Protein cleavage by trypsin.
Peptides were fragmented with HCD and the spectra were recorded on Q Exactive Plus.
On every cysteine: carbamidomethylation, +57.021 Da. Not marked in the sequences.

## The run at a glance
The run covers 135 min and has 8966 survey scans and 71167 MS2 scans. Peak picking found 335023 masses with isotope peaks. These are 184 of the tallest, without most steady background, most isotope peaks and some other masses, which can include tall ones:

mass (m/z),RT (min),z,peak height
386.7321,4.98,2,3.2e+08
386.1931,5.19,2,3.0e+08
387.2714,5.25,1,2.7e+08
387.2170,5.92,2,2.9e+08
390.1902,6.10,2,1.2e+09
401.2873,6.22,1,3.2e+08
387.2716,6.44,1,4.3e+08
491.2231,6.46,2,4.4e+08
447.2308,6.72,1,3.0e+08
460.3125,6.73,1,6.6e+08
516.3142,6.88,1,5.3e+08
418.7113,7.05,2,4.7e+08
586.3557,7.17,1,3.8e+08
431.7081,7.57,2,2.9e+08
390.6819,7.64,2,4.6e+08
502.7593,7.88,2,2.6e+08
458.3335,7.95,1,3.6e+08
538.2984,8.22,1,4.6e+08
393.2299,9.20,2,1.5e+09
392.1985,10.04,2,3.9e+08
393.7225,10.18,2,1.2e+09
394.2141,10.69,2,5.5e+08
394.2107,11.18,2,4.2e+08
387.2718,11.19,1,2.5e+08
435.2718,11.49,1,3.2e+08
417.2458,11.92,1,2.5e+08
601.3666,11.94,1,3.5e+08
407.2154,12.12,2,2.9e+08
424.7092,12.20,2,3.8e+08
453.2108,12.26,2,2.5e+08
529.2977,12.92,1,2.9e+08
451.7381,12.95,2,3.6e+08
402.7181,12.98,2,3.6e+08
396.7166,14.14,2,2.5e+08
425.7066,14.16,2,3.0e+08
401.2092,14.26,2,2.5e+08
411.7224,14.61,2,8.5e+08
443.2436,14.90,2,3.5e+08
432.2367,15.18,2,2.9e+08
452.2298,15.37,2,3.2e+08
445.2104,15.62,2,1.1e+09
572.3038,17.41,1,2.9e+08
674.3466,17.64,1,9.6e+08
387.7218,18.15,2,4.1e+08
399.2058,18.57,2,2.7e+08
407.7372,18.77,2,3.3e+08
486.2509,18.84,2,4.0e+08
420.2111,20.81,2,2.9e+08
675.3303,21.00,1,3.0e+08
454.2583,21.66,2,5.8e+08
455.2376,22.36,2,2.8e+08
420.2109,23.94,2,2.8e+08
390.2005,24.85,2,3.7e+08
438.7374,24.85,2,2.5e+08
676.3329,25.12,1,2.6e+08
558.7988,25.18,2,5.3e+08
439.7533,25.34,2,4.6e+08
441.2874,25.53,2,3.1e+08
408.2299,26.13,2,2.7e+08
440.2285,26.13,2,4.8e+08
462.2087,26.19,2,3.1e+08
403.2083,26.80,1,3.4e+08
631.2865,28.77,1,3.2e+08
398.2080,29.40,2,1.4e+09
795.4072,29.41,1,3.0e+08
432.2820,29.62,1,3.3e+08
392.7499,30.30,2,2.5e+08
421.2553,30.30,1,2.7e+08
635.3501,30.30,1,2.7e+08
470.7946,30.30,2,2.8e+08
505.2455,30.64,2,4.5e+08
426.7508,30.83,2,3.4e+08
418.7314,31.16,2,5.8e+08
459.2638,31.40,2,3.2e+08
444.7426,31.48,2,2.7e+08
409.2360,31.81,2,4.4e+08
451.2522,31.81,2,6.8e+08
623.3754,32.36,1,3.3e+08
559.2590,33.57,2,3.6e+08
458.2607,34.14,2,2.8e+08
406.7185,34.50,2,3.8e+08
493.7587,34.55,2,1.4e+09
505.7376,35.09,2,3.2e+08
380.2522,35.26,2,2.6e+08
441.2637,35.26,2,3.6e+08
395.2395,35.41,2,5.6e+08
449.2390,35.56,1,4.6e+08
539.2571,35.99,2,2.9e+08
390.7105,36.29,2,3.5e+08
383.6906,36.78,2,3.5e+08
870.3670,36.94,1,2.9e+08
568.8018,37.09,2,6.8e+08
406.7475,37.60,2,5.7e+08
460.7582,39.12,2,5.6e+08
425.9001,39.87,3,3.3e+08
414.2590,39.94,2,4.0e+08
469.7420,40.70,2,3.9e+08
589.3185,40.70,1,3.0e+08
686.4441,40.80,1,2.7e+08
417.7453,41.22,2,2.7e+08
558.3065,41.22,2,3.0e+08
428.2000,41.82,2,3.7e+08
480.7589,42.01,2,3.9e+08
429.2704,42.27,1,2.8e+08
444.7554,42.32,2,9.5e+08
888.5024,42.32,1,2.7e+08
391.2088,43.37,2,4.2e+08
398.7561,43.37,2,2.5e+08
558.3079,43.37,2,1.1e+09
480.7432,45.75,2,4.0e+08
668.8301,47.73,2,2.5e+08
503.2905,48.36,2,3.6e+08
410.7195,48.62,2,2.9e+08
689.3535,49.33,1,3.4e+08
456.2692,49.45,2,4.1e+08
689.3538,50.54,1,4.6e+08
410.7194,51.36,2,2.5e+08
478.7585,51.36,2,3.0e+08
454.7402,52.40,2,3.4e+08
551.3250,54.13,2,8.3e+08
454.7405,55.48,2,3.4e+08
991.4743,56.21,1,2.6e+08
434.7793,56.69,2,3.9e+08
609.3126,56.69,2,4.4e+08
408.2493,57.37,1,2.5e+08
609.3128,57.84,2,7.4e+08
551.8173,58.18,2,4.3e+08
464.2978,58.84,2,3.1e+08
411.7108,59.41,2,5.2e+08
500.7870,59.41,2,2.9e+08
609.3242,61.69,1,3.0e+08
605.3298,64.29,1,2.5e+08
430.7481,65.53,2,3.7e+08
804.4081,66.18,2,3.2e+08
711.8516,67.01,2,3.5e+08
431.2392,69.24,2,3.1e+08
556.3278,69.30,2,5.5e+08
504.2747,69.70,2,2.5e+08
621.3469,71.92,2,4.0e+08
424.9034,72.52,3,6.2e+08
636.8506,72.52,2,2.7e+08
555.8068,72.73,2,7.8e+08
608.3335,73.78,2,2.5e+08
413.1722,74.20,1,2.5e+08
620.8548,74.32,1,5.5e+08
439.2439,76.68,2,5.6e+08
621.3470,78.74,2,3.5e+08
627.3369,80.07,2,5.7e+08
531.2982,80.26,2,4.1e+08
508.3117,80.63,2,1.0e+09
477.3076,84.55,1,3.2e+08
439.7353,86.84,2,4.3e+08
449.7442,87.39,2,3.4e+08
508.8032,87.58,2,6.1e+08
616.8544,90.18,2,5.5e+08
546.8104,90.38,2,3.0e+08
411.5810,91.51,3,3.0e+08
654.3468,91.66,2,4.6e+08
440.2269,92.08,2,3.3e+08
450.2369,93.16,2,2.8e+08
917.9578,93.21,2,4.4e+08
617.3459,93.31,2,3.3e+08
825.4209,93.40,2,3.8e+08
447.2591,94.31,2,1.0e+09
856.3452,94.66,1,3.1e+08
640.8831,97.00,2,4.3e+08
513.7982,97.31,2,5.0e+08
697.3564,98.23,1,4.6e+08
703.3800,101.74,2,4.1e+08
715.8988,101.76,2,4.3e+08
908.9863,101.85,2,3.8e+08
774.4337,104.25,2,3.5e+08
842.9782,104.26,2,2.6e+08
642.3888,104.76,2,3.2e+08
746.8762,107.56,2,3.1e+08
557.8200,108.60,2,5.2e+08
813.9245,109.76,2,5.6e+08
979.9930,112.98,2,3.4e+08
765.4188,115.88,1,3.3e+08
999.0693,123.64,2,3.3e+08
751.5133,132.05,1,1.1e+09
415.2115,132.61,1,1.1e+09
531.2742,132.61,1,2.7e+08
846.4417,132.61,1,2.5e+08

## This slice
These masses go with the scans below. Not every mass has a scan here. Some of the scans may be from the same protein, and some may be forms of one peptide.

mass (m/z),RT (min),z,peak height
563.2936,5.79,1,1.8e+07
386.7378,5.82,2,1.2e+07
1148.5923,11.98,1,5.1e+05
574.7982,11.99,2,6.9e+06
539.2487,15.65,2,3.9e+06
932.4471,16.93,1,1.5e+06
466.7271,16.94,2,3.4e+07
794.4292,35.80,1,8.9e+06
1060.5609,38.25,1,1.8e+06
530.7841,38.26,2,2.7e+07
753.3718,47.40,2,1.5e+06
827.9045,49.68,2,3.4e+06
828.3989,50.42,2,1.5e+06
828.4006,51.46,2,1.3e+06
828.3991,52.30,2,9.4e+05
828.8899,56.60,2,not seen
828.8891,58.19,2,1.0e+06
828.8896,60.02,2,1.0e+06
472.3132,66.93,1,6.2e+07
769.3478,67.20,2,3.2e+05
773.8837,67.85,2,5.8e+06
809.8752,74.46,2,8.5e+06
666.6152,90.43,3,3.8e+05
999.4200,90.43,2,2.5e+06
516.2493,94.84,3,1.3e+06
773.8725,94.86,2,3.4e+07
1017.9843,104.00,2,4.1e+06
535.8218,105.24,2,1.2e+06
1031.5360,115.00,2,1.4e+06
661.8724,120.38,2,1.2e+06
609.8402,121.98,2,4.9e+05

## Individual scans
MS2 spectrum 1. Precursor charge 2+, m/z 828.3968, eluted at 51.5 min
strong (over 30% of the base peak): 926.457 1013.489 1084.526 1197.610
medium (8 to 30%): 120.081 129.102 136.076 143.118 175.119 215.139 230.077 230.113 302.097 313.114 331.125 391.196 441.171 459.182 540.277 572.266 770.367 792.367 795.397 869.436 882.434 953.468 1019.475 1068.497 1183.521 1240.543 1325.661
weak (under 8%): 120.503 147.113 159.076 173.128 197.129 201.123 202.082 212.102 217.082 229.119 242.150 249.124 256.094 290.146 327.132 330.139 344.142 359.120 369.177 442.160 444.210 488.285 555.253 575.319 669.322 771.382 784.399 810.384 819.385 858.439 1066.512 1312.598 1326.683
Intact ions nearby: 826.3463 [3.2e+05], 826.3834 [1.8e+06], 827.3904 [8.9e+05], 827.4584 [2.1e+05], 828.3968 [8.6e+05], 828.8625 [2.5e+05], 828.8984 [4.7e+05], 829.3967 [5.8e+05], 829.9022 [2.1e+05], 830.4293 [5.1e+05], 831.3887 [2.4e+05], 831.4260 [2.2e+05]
Identified fragments: 175.12 is y1 +R; 540.28 is y4 +TTY; 669.32 is y5 +E; 770.37 is y6 +T; 869.44 is y7 +V; 926.46 is y8 +G; 1013.49 is y9 +S; 1084.53 is y10 +A; 1197.61 is y11 +I; 1325.66 is y12 +Q; 230.08 is b2 +N[+0.9840]N; 331.13 is b3 +T; 459.18 is b4 +Q; 572.27 is b5 +I; 1066.51 is y10-H2O; 313.11 is b3-H2O; 441.17 is b4-H2O; 442.16 is b4-NH3; 202.08 is a2; 819.39 is precursor-H2O^2; 159.08 is AS internal; 173.13 is VT-CO internal; 201.12 is VT internal; 212.10 is TQ-H2O internal; 230.11 is TQ internal; 242.15 is QI internal; 136.08 is Y immonium
Putative peptide: N[+0.9840]NTQIASGVTETTYR
Certainty: 65%
Alternative assignments: NN[+0.9840]TQIASGVTETTYR [30%]

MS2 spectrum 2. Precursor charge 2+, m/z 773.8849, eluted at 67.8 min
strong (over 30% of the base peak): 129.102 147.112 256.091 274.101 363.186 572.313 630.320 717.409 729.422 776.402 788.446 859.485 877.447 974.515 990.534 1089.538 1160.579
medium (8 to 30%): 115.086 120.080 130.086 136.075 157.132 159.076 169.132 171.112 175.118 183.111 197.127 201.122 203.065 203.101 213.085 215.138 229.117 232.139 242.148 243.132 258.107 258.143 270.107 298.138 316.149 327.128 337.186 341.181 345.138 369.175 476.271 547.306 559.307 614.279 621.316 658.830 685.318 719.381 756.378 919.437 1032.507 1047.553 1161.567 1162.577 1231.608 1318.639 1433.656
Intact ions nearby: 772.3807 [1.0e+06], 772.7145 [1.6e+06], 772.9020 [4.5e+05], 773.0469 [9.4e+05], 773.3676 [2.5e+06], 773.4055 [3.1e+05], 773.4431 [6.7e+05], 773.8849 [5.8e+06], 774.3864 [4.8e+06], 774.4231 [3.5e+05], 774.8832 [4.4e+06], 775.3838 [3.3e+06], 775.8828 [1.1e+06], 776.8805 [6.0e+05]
Identified fragments: 147.11 is y1 +K; 919.44 is y9; 1160.58 is y11 +LQ; 1231.61 is y12 +A; 1318.64 is y13 +S; 229.12 is b2 +VE; 316.15 is b3 +S; 129.10 is y1-H2O; 130.09 is y1-NH3; 258.14 is y2-H2O; 298.14 is b3-H2O; 369.18 is b4-H2O; 201.12 is a2
Putative peptide: VESALQTGDTPTAEK
Certainty: 90%

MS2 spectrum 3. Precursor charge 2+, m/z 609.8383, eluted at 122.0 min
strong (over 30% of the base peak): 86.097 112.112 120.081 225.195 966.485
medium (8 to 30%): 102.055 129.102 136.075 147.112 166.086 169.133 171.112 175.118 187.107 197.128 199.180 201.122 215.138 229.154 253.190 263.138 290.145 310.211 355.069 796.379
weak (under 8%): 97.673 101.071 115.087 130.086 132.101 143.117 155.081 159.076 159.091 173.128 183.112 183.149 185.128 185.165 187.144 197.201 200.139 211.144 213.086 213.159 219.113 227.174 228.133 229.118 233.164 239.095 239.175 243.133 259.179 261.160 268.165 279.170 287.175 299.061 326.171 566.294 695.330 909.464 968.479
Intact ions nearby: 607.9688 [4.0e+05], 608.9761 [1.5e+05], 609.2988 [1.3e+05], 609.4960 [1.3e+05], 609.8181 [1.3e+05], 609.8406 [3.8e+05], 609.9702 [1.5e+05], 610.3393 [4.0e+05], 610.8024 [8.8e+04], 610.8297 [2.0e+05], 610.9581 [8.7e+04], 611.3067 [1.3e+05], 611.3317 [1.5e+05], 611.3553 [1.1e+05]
Identified fragments: 175.12 is y1 +R; 290.15 is y2 +D; 566.29 is y4 +YL; 695.33 is y5 +E; 796.38 is y6 +T; 909.46 is y7 +L; 966.49 is y8 +G; 253.19 is b2 +[+26.0157]-IL; 310.21 is b3 +G; 112.11 is a1; 225.20 is a2; 143.12 is LG-CO internal; 171.11 is LG internal; 187.14 is LT-CO internal; 197.13 is LT-H2O internal; 201.12 is LD-CO internal; 215.14 is LT internal; 229.12 is LD internal; 86.10 is L/I immonium; 102.06 is E immonium; 136.08 is Y immonium
Putative peptide: [+26.0157]-ILGLTEYLDR
Certainty: 85%
Alternative assignments: another sequence or form [15%]

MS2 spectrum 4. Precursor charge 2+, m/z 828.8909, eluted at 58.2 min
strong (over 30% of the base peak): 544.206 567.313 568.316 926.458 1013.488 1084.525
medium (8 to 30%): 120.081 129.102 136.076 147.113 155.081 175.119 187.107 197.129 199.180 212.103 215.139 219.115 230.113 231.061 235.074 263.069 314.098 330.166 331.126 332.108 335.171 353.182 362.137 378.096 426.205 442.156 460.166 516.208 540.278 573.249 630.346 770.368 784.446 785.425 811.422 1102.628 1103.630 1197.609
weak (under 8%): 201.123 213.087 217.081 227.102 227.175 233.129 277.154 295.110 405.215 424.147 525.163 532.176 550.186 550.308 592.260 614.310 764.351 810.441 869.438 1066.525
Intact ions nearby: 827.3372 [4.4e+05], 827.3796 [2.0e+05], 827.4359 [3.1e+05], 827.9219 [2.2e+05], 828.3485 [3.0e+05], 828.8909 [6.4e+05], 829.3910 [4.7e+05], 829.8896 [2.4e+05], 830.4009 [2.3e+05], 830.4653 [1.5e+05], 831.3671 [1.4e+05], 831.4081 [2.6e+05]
Identified fragments: 175.12 is y1 +R; 540.28 is y4 +TTY; 770.37 is y6 +TE; 869.44 is y7 +V; 926.46 is y8 +G; 1013.49 is y9 +S; 1084.53 is y10 +A; 1197.61 is y11 +I; 231.06 is b2 +N[+0.9840]N[+0.9840]; 332.11 is b3 +T; 460.17 is b4 +Q; 573.25 is b5 +I; 1066.53 is y10-H2O; 314.10 is b3-H2O; 442.16 is b4-H2O; 330.17 is VTE internal; 136.08 is Y immonium
Putative peptide: N[+0.9840]N[+0.9840]TQIASGVTETTYR
Certainty: 99%

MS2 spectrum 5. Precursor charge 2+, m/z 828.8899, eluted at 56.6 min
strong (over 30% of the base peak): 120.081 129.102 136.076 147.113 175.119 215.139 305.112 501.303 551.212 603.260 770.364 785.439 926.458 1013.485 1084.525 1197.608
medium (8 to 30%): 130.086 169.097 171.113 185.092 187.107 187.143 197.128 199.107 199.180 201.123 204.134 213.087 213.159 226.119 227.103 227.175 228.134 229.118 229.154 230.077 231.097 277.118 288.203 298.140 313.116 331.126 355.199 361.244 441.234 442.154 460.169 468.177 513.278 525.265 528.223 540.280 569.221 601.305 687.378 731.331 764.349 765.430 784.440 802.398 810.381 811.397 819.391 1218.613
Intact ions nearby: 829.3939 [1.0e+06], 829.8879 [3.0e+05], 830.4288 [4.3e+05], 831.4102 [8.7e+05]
Same precursor as scan 4, but 2 min earlier. A modification may sit on another residue here, which would move the fragments between the two sites. Shared peaks include scan 4's b4, y1, y4, y6, y8, y9, y10 and y11.
Identified fragments: 175.12 is y1 +R; 540.28 is y4 +TTY; 770.36 is y6 +TE; 926.46 is y8 +GV; 1013.49 is y9 +S; 1084.53 is y10 +A; 1197.61 is y11 +I; 230.08 is b2 +NN[+0.9840]; 331.13 is b3 +T; 460.17 is b4 +Q[+0.9840]; 731.33 is b7 +IAS; 313.12 is b3-H2O; 442.15 is b4-H2O; 136.08 is Y immonium
Putative peptide: NN[+0.9840]TQ[+0.9840]IASGVTETTYR
Certainty: 60%
Alternative assignments: N[+0.9840]NTQ[+0.9840]IASGVTETTYR [40%]

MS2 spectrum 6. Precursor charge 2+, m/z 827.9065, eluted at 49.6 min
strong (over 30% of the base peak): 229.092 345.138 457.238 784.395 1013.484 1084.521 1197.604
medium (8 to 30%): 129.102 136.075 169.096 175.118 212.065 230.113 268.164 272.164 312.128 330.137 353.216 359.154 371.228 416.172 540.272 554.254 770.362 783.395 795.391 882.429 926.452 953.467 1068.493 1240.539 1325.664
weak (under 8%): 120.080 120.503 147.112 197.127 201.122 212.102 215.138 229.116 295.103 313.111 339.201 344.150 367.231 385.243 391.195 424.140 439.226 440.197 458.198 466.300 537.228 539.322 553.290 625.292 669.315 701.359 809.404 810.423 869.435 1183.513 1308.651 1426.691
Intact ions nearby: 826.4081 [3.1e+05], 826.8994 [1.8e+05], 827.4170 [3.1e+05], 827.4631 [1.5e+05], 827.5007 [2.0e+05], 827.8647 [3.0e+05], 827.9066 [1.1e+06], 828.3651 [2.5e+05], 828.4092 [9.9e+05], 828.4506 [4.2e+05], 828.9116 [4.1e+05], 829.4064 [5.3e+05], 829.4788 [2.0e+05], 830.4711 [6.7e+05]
Against scan 4, this peptide measures about 1.97 Da lighter. The peaks in common include that scan's y1, y4, y6, y7, y8, y9, y10 and y11. Moved by the same mass: that scan's b2 to 229.09, b3 to 330.14, b4 to 458.20.
Identified fragments: 175.12 is y1 +R; 439.23 is y3 +TY; 540.27 is y4 +T; 669.32 is y5 +E; 770.36 is y6 +T; 869.44 is y7 +V; 926.45 is y8 +G; 1013.48 is y9 +S; 1084.52 is y10 +A; 1197.60 is y11 +I; 1325.66 is y12 +Q; 1426.69 is y13 +T; 229.09 is b2 +NN; 330.14 is b3 +T; 458.20 is b4 +Q; 1308.65 is y12-NH3; 212.07 is b2-NH3; 312.13 is b3-H2O; 313.11 is b3-NH3; 554.25 is b5-NH3; 625.29 is b6-NH3; 201.12 is VT internal; 212.10 is TQ-H2O internal; 230.11 is TQ internal; 457.24 is NTQI internal; 136.08 is Y immonium
Putative peptide: NNTQIASGVTETTYR
Certainty: 99%

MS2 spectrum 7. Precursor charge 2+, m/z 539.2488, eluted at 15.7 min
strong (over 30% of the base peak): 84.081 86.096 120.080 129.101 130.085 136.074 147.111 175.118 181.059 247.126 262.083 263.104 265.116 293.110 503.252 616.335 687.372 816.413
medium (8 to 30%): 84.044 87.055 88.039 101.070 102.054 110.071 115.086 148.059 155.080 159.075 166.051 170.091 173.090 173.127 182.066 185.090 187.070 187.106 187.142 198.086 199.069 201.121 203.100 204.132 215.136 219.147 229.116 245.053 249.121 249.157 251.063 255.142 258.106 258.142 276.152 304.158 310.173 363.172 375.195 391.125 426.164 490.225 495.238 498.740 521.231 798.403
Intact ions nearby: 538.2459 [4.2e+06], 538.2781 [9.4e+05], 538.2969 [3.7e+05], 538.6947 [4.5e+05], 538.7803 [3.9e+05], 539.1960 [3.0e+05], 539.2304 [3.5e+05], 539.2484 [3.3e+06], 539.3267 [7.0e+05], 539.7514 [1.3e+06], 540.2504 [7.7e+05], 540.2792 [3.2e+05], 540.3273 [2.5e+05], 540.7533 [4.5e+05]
Identified fragments: 175.12 is y1 +R; 304.16 is y2 +E; 375.20 is y3 +A; 503.25 is y4 +Q; 616.34 is y5 +L; 687.37 is y6 +A; 816.41 is y7 +E; 262.08 is b2 +NM[+15.9949]; 391.13 is b3 +E; 798.40 is y7-H2O; 198.09 is b2-CH4SO; 87.06 is a1; 84.04 is E-H2O immonium; 86.10 is L/I immonium; 101.07 is Q immonium; 102.05 is E immonium
Putative peptide: NM[+15.9949]EALQAER
Certainty: 90%

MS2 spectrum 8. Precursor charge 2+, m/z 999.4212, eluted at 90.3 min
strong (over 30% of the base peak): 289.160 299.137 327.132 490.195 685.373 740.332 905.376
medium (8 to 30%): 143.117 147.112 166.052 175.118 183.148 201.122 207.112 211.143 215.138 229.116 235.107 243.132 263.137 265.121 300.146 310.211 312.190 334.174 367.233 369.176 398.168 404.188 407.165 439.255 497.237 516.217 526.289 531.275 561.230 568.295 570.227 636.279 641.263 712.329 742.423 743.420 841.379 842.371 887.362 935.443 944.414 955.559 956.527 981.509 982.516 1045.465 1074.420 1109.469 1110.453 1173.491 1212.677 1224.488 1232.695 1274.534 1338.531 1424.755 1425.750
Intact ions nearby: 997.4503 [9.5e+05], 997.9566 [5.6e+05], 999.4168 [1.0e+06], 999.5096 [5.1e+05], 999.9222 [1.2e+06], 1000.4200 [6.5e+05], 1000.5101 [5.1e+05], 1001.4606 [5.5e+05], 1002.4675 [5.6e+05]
Identified fragments: 166.05 is y1 +M[+15.9949]; 265.12 is y2 +V; 636.28 is y5 +HYA; 905.38 is y8 +PGD; 1109.47 is y10 +GF; 1224.49 is y11 +D; 1338.53 is y12 +N; 327.13 is b2 +YY; 490.20 is b3 +Y; 561.23 is b4 +A; 201.12 is y2-CH4SO; 841.38 is y8-CH4SO; 887.36 is y8-H2O; 1045.47 is y10-CH4SO; 1274.53 is y12-CH4SO; 1173.49 is b10-NH3; 299.14 is a2; 334.17 is YAV internal; 398.17 is YYA internal; 407.17 is PGDH internal; 497.24 is YYAV internal; 570.23 is PGDHY internal; 641.26 is PGDHYA internal
Putative peptide: YYYAVNDGFPGDHYAVM[+15.9949]
Certainty: 99%

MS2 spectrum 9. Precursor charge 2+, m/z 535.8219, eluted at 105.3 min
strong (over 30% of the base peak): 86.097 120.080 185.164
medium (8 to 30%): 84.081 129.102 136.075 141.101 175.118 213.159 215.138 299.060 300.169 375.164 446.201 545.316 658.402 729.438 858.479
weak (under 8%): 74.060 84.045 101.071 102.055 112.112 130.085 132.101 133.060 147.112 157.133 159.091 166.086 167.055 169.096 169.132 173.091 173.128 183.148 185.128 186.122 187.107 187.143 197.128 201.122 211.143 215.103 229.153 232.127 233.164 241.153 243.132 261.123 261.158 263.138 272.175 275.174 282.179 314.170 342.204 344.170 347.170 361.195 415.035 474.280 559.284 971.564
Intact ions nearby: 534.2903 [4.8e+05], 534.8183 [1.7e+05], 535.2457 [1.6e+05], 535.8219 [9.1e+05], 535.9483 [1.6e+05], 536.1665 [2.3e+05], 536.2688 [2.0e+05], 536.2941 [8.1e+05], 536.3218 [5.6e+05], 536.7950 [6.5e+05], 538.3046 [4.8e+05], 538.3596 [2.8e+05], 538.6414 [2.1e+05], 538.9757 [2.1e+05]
Identified fragments: 175.12 is y1 +R; 361.20 is y2 +W; 474.28 is y3 +I; 545.32 is y4 +A; 658.40 is y5 +L; 729.44 is y6 +A; 858.48 is y7 +Q[+0.9840]; 971.56 is y8 +L; 213.16 is b2 +VL; 342.20 is b3 +Q[+0.9840]; 344.17 is y2-NH3; 185.16 is a2; 157.13 is AL-CO internal; 185.13 is AL internal; 215.14 is LQ[+0.9840]-CO internal; 243.13 is LQ[+0.9840] internal; 272.18 is IW-CO internal; 300.17 is IW internal; 314.17 is LQ[+0.9840]A internal; 86.10 is L/I immonium; 159.09 is W immonium
Putative peptide: VLQ[+0.9840]ALAIWR
Certainty: 99%

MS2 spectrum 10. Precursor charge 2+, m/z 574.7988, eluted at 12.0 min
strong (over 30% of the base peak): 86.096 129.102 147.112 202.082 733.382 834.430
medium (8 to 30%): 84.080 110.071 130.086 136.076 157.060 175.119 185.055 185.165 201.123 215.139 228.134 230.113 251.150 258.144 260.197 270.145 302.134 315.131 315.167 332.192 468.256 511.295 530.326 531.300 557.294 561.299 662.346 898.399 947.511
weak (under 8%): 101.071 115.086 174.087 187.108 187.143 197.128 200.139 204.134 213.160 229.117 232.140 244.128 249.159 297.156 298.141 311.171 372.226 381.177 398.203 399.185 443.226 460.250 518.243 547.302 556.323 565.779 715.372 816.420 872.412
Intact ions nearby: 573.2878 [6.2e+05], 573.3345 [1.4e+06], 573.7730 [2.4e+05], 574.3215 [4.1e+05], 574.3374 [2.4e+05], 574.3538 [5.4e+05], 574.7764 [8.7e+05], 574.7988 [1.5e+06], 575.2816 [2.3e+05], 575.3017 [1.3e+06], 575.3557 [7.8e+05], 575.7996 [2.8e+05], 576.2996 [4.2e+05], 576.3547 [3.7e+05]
Identified fragments: 147.11 is y1 +K; 332.19 is y3 +GQ; 460.25 is y4 +Q; 561.30 is y5 +T; 662.35 is y6 +T; 733.38 is y7 +A; 834.43 is y8 +T; 947.51 is y9 +L; 202.08 is b2 +SN; 315.17 is b3 +L; 129.10 is y1-H2O; 130.09 is y1-NH3; 258.14 is y2-NH3; 443.23 is y4-NH3; 715.37 is y7-H2O; 816.42 is y8-H2O; 185.06 is b2-NH3; 297.16 is b3-H2O; 298.14 is b3-NH3; 398.20 is b4-H2O; 399.19 is b4-NH3; 174.09 is a2; 187.14 is LT-CO internal; 197.13 is LT-H2O internal; 200.14 is NL-CO internal; 215.14 is LT internal; 228.13 is NL internal; 230.11 is TQ internal; 84.08 is K-NH3 immonium; 86.10 is L/I immonium; 101.07 is Q immonium
Putative peptide: SNLTATTQGQK
Certainty: 99%

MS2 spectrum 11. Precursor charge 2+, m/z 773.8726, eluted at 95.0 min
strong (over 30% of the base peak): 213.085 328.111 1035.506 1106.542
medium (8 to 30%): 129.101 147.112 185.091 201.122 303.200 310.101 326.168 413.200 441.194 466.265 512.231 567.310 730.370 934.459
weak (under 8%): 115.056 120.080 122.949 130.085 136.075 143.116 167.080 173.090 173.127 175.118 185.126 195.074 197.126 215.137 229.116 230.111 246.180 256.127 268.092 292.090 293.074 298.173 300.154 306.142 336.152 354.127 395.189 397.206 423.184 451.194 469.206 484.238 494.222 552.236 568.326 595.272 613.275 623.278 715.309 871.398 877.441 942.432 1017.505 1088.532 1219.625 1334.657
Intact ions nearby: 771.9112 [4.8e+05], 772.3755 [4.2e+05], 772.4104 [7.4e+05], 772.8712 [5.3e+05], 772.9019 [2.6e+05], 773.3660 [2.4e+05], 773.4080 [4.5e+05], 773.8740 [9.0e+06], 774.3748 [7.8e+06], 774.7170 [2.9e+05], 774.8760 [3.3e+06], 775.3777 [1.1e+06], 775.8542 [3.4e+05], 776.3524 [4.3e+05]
Identified fragments: 147.11 is y1 +K; 246.18 is y2 +V; 303.20 is y3 +G; 466.27 is y4 +Y; 567.31 is y5 +T; 730.37 is y6 +Y; 877.44 is y7 +F; 934.46 is y8 +G; 1035.51 is y9 +T; 1106.54 is y10 +A; 1219.63 is y11 +L; 1334.66 is y12 +D; 213.09 is b2 +DP; 328.11 is b3 +D; 441.19 is b4 +L; 512.23 is b5 +A; 613.28 is b6 +T; 129.10 is y1-H2O; 130.09 is y1-NH3; 1017.51 is y9-H2O; 1088.53 is y10-H2O; 195.07 is b2-H2O; 310.10 is b3-H2O; 423.18 is b4-H2O; 494.22 is b5-H2O; 595.27 is b6-H2O; 185.09 is a2; 413.20 is a4; 484.24 is a5; 173.09 is AT internal; 185.13 is LA internal; 201.12 is DL-CO internal; 229.12 is DL internal; 230.11 is ATG internal; 300.15 is DLA internal; 306.14 is TGF internal; 326.17 is PDL internal; 397.21 is PDLA internal; 469.21 is TGFY internal; 120.08 is F immonium; 136.08 is Y immonium
Putative peptide: DPDLATGFYTYGVK
Certainty: 99%

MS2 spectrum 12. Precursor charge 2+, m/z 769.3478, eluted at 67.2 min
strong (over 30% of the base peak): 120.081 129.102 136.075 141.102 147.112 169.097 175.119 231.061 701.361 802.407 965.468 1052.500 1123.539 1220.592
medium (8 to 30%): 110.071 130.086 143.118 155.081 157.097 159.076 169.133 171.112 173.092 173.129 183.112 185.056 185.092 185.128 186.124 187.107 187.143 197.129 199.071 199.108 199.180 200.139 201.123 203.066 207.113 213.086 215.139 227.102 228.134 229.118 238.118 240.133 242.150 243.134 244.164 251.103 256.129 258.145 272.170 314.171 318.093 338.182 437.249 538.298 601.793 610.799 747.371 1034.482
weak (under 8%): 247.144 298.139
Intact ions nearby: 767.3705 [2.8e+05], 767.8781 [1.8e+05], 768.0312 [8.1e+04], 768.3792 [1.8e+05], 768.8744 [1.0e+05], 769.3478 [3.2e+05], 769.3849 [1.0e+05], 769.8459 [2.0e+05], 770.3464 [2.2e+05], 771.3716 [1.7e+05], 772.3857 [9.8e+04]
Identified fragments: 175.12 is y1 +R; 338.18 is y2 +Y; 437.25 is y3 +V; 538.30 is y4 +T; 701.36 is y5 +Y; 802.41 is y6 +T; 965.47 is y7 +Y; 1052.50 is y8 +S; 1123.54 is y9 +A; 1220.59 is y10 +P; 610.80 is y10^2; 231.06 is b2 +DD; 318.09 is b3 +S; 1034.48 is y8-H2O; 601.79 is y10-H2O^2; 203.07 is a2; 141.10 is PA-CO internal; 157.10 is SP-CO internal; 159.08 is AS internal; 169.10 is PA internal; 173.13 is TV-CO internal; 183.11 is TV-H2O internal; 185.09 is SP internal; 201.12 is TV internal; 238.12 is SPA-H2O internal; 251.10 is SY internal; 256.13 is SPA internal; 136.08 is Y immonium
Putative peptide: DDSPASYTYTVYR
Certainty: 99%

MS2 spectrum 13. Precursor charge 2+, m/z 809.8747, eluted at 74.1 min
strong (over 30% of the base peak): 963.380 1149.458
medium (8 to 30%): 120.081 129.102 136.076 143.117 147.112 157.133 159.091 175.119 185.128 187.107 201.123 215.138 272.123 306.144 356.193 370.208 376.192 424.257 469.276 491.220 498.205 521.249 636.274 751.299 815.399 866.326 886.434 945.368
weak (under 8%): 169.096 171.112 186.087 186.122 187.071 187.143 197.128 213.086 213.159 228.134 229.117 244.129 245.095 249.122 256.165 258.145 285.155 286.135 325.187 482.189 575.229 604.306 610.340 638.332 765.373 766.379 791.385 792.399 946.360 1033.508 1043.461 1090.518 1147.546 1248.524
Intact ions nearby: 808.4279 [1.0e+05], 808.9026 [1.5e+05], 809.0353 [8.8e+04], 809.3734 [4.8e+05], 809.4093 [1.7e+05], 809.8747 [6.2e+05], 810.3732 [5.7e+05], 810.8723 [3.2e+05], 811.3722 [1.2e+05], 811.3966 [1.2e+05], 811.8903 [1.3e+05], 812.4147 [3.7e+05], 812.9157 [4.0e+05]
Identified fragments: 175.12 is y1 +R; 376.19 is y3 +SN; 491.22 is y4 +D; 604.31 is y5 +L; 815.40 is y7 +PN; 886.43 is y8 +A; 1033.51 is y9 +F; 1090.52 is y10 +G; 1147.55 is y11 +G; 171.11 is b2 +GL; 228.13 is b3 +G; 143.12 is a2; 120.08 is F immonium
Putative peptide: GLGDEGGFAPNLDSNR
Certainty: 99%

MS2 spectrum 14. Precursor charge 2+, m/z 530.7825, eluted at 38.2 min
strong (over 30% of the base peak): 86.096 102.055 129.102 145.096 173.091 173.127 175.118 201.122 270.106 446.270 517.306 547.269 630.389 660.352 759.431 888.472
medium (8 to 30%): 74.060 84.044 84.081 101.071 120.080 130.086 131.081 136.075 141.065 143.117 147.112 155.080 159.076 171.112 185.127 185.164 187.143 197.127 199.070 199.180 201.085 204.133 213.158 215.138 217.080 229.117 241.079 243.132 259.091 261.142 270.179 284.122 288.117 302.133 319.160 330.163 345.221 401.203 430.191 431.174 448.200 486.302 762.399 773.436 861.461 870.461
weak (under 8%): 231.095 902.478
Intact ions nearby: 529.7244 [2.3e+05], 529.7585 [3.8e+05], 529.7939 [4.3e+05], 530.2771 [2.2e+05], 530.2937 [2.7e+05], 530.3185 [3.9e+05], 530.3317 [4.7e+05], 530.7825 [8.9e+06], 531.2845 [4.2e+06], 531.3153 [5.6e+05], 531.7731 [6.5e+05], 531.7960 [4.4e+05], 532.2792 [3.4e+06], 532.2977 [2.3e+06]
Identified fragments: 175.12 is y1 +R; 345.22 is y3 +AV; 446.27 is y4 +T; 517.31 is y5 +A; 630.39 is y6 +I; 759.43 is y7 +E; 888.47 is y8 +E; 173.09 is b2 +TA; 302.13 is b3 +E; 431.17 is b4 +E; 870.46 is y8-H2O; 155.08 is b2-H2O; 284.12 is b3-H2O; 74.06 is a1; 145.10 is a2; 143.12 is AV-CO internal; 171.11 is AV internal; 185.13 is IA internal; 201.09 is AE internal; 215.14 is EI-CO internal; 231.10 is EE-CO internal; 241.08 is EE-H2O internal; 243.13 is EI internal; 259.09 is EE internal; 84.04 is E-H2O immonium; 86.10 is L/I immonium; 102.06 is E immonium
Putative peptide: TAEEIATAVR
Certainty: 99%

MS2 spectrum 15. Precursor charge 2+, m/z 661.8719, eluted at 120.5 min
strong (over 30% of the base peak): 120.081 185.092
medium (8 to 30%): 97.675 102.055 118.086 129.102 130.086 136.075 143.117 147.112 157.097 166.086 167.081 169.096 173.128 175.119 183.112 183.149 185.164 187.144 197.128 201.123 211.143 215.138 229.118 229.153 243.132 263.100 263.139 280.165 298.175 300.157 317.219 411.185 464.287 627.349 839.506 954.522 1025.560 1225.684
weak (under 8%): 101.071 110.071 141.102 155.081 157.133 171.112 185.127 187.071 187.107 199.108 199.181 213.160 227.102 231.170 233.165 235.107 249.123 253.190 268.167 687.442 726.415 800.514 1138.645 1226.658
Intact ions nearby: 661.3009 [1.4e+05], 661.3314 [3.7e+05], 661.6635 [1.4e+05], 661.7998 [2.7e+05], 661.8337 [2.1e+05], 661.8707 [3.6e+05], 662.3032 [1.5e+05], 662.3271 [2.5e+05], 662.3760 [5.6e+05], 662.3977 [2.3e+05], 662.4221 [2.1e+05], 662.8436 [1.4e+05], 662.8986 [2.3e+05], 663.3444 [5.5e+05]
Identified fragments: 147.11 is y1 +K; 317.22 is y3 +GL; 464.29 is y4 +F; 627.35 is y5 +Y; 726.42 is y6 +V; 839.51 is y7 +L; 954.52 is y8 +D; 1025.56 is y9 +A; 1138.65 is y10 +I; 1225.68 is y11 +S; 185.09 is b2 +PS; 298.18 is b3 +I; 129.10 is y1-H2O; 130.09 is y1-NH3; 167.08 is b2-H2O; 280.17 is b3-H2O; 157.10 is a2; 143.12 is GL-CO internal; 157.13 is IA-CO internal; 171.11 is GL internal; 173.13 is SI-CO internal; 183.11 is SI-H2O internal; 185.13 is IA internal; 185.16 is LV-CO internal; 187.07 is AD internal; 201.12 is SI internal; 213.16 is LV internal; 229.12 is DL internal; 263.14 is VY internal; 300.16 is IAD internal; 120.08 is F immonium; 136.08 is Y immonium
Putative peptide: PSIADLVYFGLK
Certainty: 99%

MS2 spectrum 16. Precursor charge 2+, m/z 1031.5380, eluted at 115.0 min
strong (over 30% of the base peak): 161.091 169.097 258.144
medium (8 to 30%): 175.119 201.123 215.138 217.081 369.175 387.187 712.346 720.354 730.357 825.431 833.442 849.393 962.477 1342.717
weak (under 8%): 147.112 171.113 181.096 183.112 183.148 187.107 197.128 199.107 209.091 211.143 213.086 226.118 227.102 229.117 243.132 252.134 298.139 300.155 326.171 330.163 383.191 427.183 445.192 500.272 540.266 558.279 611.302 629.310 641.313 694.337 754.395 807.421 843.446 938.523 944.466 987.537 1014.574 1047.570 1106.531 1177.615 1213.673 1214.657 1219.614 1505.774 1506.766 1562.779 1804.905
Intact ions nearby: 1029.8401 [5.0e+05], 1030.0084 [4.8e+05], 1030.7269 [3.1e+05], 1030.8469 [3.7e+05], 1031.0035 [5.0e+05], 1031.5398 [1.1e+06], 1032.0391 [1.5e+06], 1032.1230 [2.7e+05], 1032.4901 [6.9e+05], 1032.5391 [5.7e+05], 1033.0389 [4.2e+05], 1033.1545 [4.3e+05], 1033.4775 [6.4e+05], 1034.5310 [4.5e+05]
Identified fragments: 161.09 is y2 +AA; 258.14 is y3 +P; 387.19 is y4 +E; 500.27 is y5 +I; 720.35 is y7 +YG; 849.39 is y8 +E; 1106.53 is y10 +KE; 1219.61 is y11 +L; 229.12 is b2 +EV; 445.19 is b4 +SE; 558.28 is b5 +L; 629.31 is b6 +A; 730.36 is b7 +T; 843.45 is b8 +I; 1213.67 is b11 +LKE; 1342.72 is b12 +E; 1505.77 is b13 +Y; 1562.78 is b14 +G; 1804.91 is b16 +IE; 369.18 is y4-H2O; 298.14 is b3-H2O; 427.18 is b4-H2O; 540.27 is b5-H2O; 611.30 is b6-H2O; 712.35 is b7-H2O; 825.43 is b8-H2O; 938.52 is b9-H2O; 201.12 is a2; 169.10 is PA internal; 171.11 is GI internal; 187.11 is VS internal; 197.13 is TI-H2O internal; 199.11 is EP-CO internal; 209.09 is EP-H2O internal; 215.14 is TI internal; 217.08 is SE internal; 227.10 is EP internal; 243.13 is EL internal; 300.16 is GIE internal; 330.16 is SEL internal; 1506.77 is b13 iso1
Putative peptide: EVSELATILKEEYGIEPAA
Certainty: 99%

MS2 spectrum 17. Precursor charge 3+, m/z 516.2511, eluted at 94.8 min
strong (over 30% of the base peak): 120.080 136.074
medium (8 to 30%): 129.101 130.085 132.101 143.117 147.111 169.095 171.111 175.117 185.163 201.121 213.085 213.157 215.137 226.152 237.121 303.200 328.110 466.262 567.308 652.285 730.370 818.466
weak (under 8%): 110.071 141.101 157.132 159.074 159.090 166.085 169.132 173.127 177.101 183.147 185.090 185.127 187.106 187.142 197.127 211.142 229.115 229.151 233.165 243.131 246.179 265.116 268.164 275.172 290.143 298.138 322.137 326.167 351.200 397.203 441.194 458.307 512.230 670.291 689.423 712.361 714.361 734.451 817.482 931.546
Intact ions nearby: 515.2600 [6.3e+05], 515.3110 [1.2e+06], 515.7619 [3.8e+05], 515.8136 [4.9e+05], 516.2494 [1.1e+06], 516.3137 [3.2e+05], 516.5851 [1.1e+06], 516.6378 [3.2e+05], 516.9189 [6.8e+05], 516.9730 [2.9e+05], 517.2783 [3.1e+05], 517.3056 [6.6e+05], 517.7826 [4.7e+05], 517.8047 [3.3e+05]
Same neutral mass as scan 11, at another charge and at about the same time. Recurring here: scan 11's b4, b5, y1, y2, y3, y4, y5 and y6.
Identified fragments: 147.11 is y1 +K; 246.18 is y2 +V; 303.20 is y3 +G; 466.26 is y4 +Y; 567.31 is y5 +T; 730.37 is y6 +Y; 213.09 is b2 +DP; 328.11 is b3 +D; 441.19 is b4 +L; 512.23 is b5 +A; 129.10 is y1-H2O; 130.09 is y1-NH3; 229.15 is y2-NH3; 712.36 is y6-H2O; 652.29 is b7-H2O; 185.09 is a2; 157.13 is LA-CO internal; 159.07 is TG internal; 185.13 is LA internal; 201.12 is DL-CO internal; 229.12 is DL internal; 237.12 is YT-CO internal; 265.12 is YT internal; 322.14 is TYG internal; 326.17 is PDL internal; 397.20 is PDLA internal; 120.08 is F immonium; 136.07 is Y immonium
Putative peptide: DPDLATGFYTYGVK
Certainty: 99%

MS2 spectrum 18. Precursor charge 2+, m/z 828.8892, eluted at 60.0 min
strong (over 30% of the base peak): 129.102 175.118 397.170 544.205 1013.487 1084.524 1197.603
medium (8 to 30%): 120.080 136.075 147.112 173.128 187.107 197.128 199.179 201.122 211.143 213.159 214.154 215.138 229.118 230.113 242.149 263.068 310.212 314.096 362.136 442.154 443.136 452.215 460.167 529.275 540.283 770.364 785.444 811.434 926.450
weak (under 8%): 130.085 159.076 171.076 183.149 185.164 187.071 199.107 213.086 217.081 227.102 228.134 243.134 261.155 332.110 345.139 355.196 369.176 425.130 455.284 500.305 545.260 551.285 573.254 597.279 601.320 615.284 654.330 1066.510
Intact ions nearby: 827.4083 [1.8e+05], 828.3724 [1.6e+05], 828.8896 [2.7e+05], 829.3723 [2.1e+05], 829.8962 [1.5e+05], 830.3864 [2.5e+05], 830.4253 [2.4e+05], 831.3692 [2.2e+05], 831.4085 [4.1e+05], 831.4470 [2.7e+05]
The same precursor as scan 4, but 2 min later. Recurring here: scan 4's b5, y1, y4, y6, y8, y9, y10 and y11.
Identified fragments: 175.12 is y1 +R; 540.28 is y4 +TTY; 770.36 is y6 +TE; 926.45 is y8 +GV; 1013.49 is y9 +S; 1084.52 is y10 +A; 1197.60 is y11 +I; 332.11 is b3 +N[+0.9840]N[+0.9840]T; 460.17 is b4 +Q; 573.25 is b5 +I; 1066.51 is y10-H2O; 654.33 is y12-H2O^2; 314.10 is b3-H2O; 442.15 is b4-H2O; 443.14 is b4-NH3; 345.14 is N[+0.9840]TQ internal; 136.08 is Y immonium
Putative peptide: N[+0.9840]N[+0.9840]TQIASGVTETTYR
Certainty: 98%

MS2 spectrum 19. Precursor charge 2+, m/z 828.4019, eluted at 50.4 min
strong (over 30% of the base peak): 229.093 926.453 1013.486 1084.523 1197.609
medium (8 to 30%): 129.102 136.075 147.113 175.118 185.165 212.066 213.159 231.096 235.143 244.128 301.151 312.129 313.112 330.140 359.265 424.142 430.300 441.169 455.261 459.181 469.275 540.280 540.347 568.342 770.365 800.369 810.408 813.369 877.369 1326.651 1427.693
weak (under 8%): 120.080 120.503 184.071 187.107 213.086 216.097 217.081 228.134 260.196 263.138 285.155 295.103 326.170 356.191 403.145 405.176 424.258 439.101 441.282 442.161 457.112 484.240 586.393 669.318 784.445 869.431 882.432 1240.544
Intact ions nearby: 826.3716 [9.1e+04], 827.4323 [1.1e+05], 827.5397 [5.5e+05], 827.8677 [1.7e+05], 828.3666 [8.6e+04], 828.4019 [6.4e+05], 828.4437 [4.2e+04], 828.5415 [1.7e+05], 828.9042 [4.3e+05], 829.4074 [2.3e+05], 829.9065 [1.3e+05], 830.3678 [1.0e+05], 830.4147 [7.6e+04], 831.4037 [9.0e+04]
Relative to scan 18, this peptide measures about 0.97 Da lighter. Recurring here: that scan's y1, y4, y6, y8, y9, y10 and y11. Shifted by that mass: that scan's b4 to 459.18.
Identified fragments: 175.12 is y1 +R; 540.28 is y4 +TTY; 669.32 is y5 +E; 770.37 is y6 +T; 869.43 is y7 +V; 926.45 is y8 +G; 1013.49 is y9 +S; 1084.52 is y10 +A; 1197.61 is y11 +I; 1326.65 is y12 +Q[+0.9840]; 1427.69 is y13 +T; 229.09 is b2 +NN; 330.14 is b3 +T; 459.18 is b4 +Q[+0.9840]; 212.07 is b2-NH3; 312.13 is b3-H2O; 313.11 is b3-NH3; 441.17 is b4-H2O; 213.09 is TQ[+0.9840]-H2O internal; 216.10 is NT internal; 231.10 is TQ[+0.9840] internal; 244.13 is SGV internal; 136.08 is Y immonium
Putative peptide: NNTQ[+0.9840]IASGVTETTYR
Certainty: 99%

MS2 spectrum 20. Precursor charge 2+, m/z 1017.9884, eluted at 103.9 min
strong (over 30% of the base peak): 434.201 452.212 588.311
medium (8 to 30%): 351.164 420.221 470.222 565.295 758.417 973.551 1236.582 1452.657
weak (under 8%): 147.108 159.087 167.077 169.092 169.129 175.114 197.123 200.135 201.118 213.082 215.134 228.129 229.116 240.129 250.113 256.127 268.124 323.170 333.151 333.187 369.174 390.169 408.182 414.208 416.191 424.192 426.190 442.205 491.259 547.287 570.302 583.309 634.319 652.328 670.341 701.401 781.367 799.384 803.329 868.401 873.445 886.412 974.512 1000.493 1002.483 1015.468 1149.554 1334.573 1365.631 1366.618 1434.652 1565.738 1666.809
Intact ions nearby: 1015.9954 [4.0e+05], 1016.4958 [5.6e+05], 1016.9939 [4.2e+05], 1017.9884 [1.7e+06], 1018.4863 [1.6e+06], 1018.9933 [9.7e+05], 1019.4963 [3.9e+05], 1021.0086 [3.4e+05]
Identified fragments: 333.19 is y2 +WK; 420.22 is y3 +S; 491.26 is y4 +A; 588.31 is y5 +P; 701.40 is y6 +I; 758.42 is y7 +G; 1334.57 is b13; 570.30 is y5-H2O; 1434.65 is y13-NH3; 256.13 is PGT internal; 442.21 is PASW internal
Putative peptide: NPGTTLSESFENGIPASWK
Certainty: 80%
Alternative assignments: another sequence or form [20%]

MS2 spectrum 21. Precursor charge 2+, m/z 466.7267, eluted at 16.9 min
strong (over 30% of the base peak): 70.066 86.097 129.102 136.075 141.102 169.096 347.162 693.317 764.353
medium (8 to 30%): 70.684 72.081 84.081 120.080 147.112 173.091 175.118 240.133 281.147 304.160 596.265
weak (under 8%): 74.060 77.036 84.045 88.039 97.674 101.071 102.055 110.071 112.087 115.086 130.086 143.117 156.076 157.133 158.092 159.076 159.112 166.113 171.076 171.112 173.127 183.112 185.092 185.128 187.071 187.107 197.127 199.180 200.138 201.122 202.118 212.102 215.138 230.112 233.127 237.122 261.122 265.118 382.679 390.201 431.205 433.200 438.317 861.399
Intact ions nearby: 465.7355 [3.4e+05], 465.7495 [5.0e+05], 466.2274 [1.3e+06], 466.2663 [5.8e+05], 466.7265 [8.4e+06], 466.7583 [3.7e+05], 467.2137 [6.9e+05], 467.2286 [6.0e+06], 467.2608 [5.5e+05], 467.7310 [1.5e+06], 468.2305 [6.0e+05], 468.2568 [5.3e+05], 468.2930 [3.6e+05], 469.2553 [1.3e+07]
Identified fragments: 175.12 is y1 +R; 304.16 is y2 +E; 433.20 is y3 +Q[+0.9840]; 596.27 is y4 +Y; 693.32 is y5 +P; 347.16 is y5^2; 764.35 is y6 +A; 382.68 is y6^2; 861.40 is y7 +P; 431.21 is y7^2; 169.10 is b2 +AP; 240.13 is b3 +A; 158.09 is y1-NH3; 141.10 is a2; 233.13 is PY-CO internal; 261.12 is PY internal; 70.07 is P immonium; 84.05 is E-H2O immonium; 102.06 is E immonium; 112.09 is R-NH3 immonium; 136.08 is Y immonium
Putative peptide: APAPYQ[+0.9840]ER
Certainty: 99%

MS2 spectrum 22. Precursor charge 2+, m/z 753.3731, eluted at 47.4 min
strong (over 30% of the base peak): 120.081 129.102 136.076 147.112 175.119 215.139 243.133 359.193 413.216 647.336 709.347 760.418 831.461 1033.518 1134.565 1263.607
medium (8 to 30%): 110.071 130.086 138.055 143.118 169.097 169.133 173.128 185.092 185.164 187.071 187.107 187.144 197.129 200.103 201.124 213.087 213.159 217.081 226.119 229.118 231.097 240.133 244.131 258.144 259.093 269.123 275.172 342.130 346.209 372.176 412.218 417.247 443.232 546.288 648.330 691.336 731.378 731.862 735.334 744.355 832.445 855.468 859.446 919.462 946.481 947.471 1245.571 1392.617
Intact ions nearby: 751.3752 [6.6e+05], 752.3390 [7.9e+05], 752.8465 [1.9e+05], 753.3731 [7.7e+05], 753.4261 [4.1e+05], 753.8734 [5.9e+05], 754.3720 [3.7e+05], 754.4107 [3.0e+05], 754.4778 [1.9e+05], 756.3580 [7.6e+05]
Identified fragments: 147.11 is y1 +K; 275.17 is y2 +Q; 346.21 is y3 +A; 417.25 is y4 +A; 546.29 is y5 +E; 647.34 is y6 +T; 760.42 is y7 +L; 831.46 is y8 +A; 946.48 is y9 +N[+0.9840]; 1033.52 is y10 +S; 1134.57 is y11 +T; 1263.61 is y12 +E; 243.13 is b2 +IE; 372.18 is b3 +E; 129.10 is y1-H2O; 130.09 is y1-NH3; 258.14 is y2-NH3; 215.14 is a2; 187.07 is N[+0.9840]A internal; 200.10 is AQ internal; 213.09 is ET-H2O internal; 231.10 is ET internal; 259.09 is EE internal
Putative peptide: IEETSN[+0.9840]ALTEAAQK
Certainty: 98%

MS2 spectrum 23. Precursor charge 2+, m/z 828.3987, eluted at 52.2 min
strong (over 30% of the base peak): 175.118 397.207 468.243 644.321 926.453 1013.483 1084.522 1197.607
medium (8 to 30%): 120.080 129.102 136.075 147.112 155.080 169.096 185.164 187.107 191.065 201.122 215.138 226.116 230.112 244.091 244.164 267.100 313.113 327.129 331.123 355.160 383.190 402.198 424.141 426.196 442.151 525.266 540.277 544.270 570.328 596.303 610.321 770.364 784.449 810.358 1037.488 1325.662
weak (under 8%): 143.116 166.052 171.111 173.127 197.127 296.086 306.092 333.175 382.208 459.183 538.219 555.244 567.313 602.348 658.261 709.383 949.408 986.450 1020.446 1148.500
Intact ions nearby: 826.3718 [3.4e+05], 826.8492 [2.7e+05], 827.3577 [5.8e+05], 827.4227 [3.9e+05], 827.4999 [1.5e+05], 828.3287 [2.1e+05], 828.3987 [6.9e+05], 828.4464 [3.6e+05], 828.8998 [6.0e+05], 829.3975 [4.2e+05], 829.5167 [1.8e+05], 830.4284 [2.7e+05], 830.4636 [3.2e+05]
The same precursor as scan 19, but 2 min later. A modification may sit on another residue here, which would move the fragments between the two sites. Recurring here: that scan's b4, y1, y4, y6, y8, y9, y10 and y11.
Identified fragments: 175.12 is y1 +R; 540.28 is y4 +TTY; 770.36 is y6 +TE; 926.45 is y8 +GV; 1013.48 is y9 +S; 1084.52 is y10 +A; 1197.61 is y11 +I; 1325.66 is y12 +Q; 331.12 is b3 +NN[+0.9840]T; 459.18 is b4 +Q; 313.11 is b3-H2O; 442.15 is b4-NH3; 136.08 is Y immonium
Putative peptide: NN[+0.9840]TQIASGVTETTYR
Certainty: 85%
Alternative assignments: N[+0.9840]NTQIASGVTETTYR [15%]

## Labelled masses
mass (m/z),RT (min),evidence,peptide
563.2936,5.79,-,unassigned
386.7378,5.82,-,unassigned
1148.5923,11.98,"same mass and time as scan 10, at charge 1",SNLTATTQGQK
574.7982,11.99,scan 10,SNLTATTQGQK
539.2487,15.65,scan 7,NM[+15.9949]EALQAER
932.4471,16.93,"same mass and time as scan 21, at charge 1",APAPYQ[+0.9840]ER
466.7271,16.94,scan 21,APAPYQ[+0.9840]ER
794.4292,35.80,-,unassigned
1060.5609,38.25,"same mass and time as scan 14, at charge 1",TAEEIATAVR
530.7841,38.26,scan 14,TAEEIATAVR
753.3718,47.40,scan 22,IEETSN[+0.9840]ALTEAAQK
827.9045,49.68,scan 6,NNTQIASGVTETTYR
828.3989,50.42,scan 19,NNTQ[+0.9840]IASGVTETTYR
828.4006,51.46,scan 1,N[+0.9840]NTQIASGVTETTYR (site uncertain)
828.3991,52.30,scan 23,NN[+0.9840]TQIASGVTETTYR (site uncertain)
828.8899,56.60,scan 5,NN[+0.9840]TQ[+0.9840]IASGVTETTYR (site uncertain)
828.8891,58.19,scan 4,N[+0.9840]N[+0.9840]TQIASGVTETTYR
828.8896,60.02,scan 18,N[+0.9840]N[+0.9840]TQIASGVTETTYR
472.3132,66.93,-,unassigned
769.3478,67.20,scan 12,DDSPASYTYTVYR
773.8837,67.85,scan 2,VESALQTGDTPTAEK
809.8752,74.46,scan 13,GLGDEGGFAPNLDSNR
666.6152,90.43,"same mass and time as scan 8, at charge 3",YYYAVNDGFPGDHYAVM[+15.9949]
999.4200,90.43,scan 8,YYYAVNDGFPGDHYAVM[+15.9949]
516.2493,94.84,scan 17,DPDLATGFYTYGVK
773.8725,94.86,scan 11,DPDLATGFYTYGVK
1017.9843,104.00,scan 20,NPGTTLSESFENGIPASWK (uncertain)
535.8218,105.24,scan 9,VLQ[+0.9840]ALAIWR
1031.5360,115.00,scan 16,EVSELATILKEEYGIEPAA
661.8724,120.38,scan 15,PSIADLVYFGLK
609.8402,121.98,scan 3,[+26.0157]-ILGLTEYLDR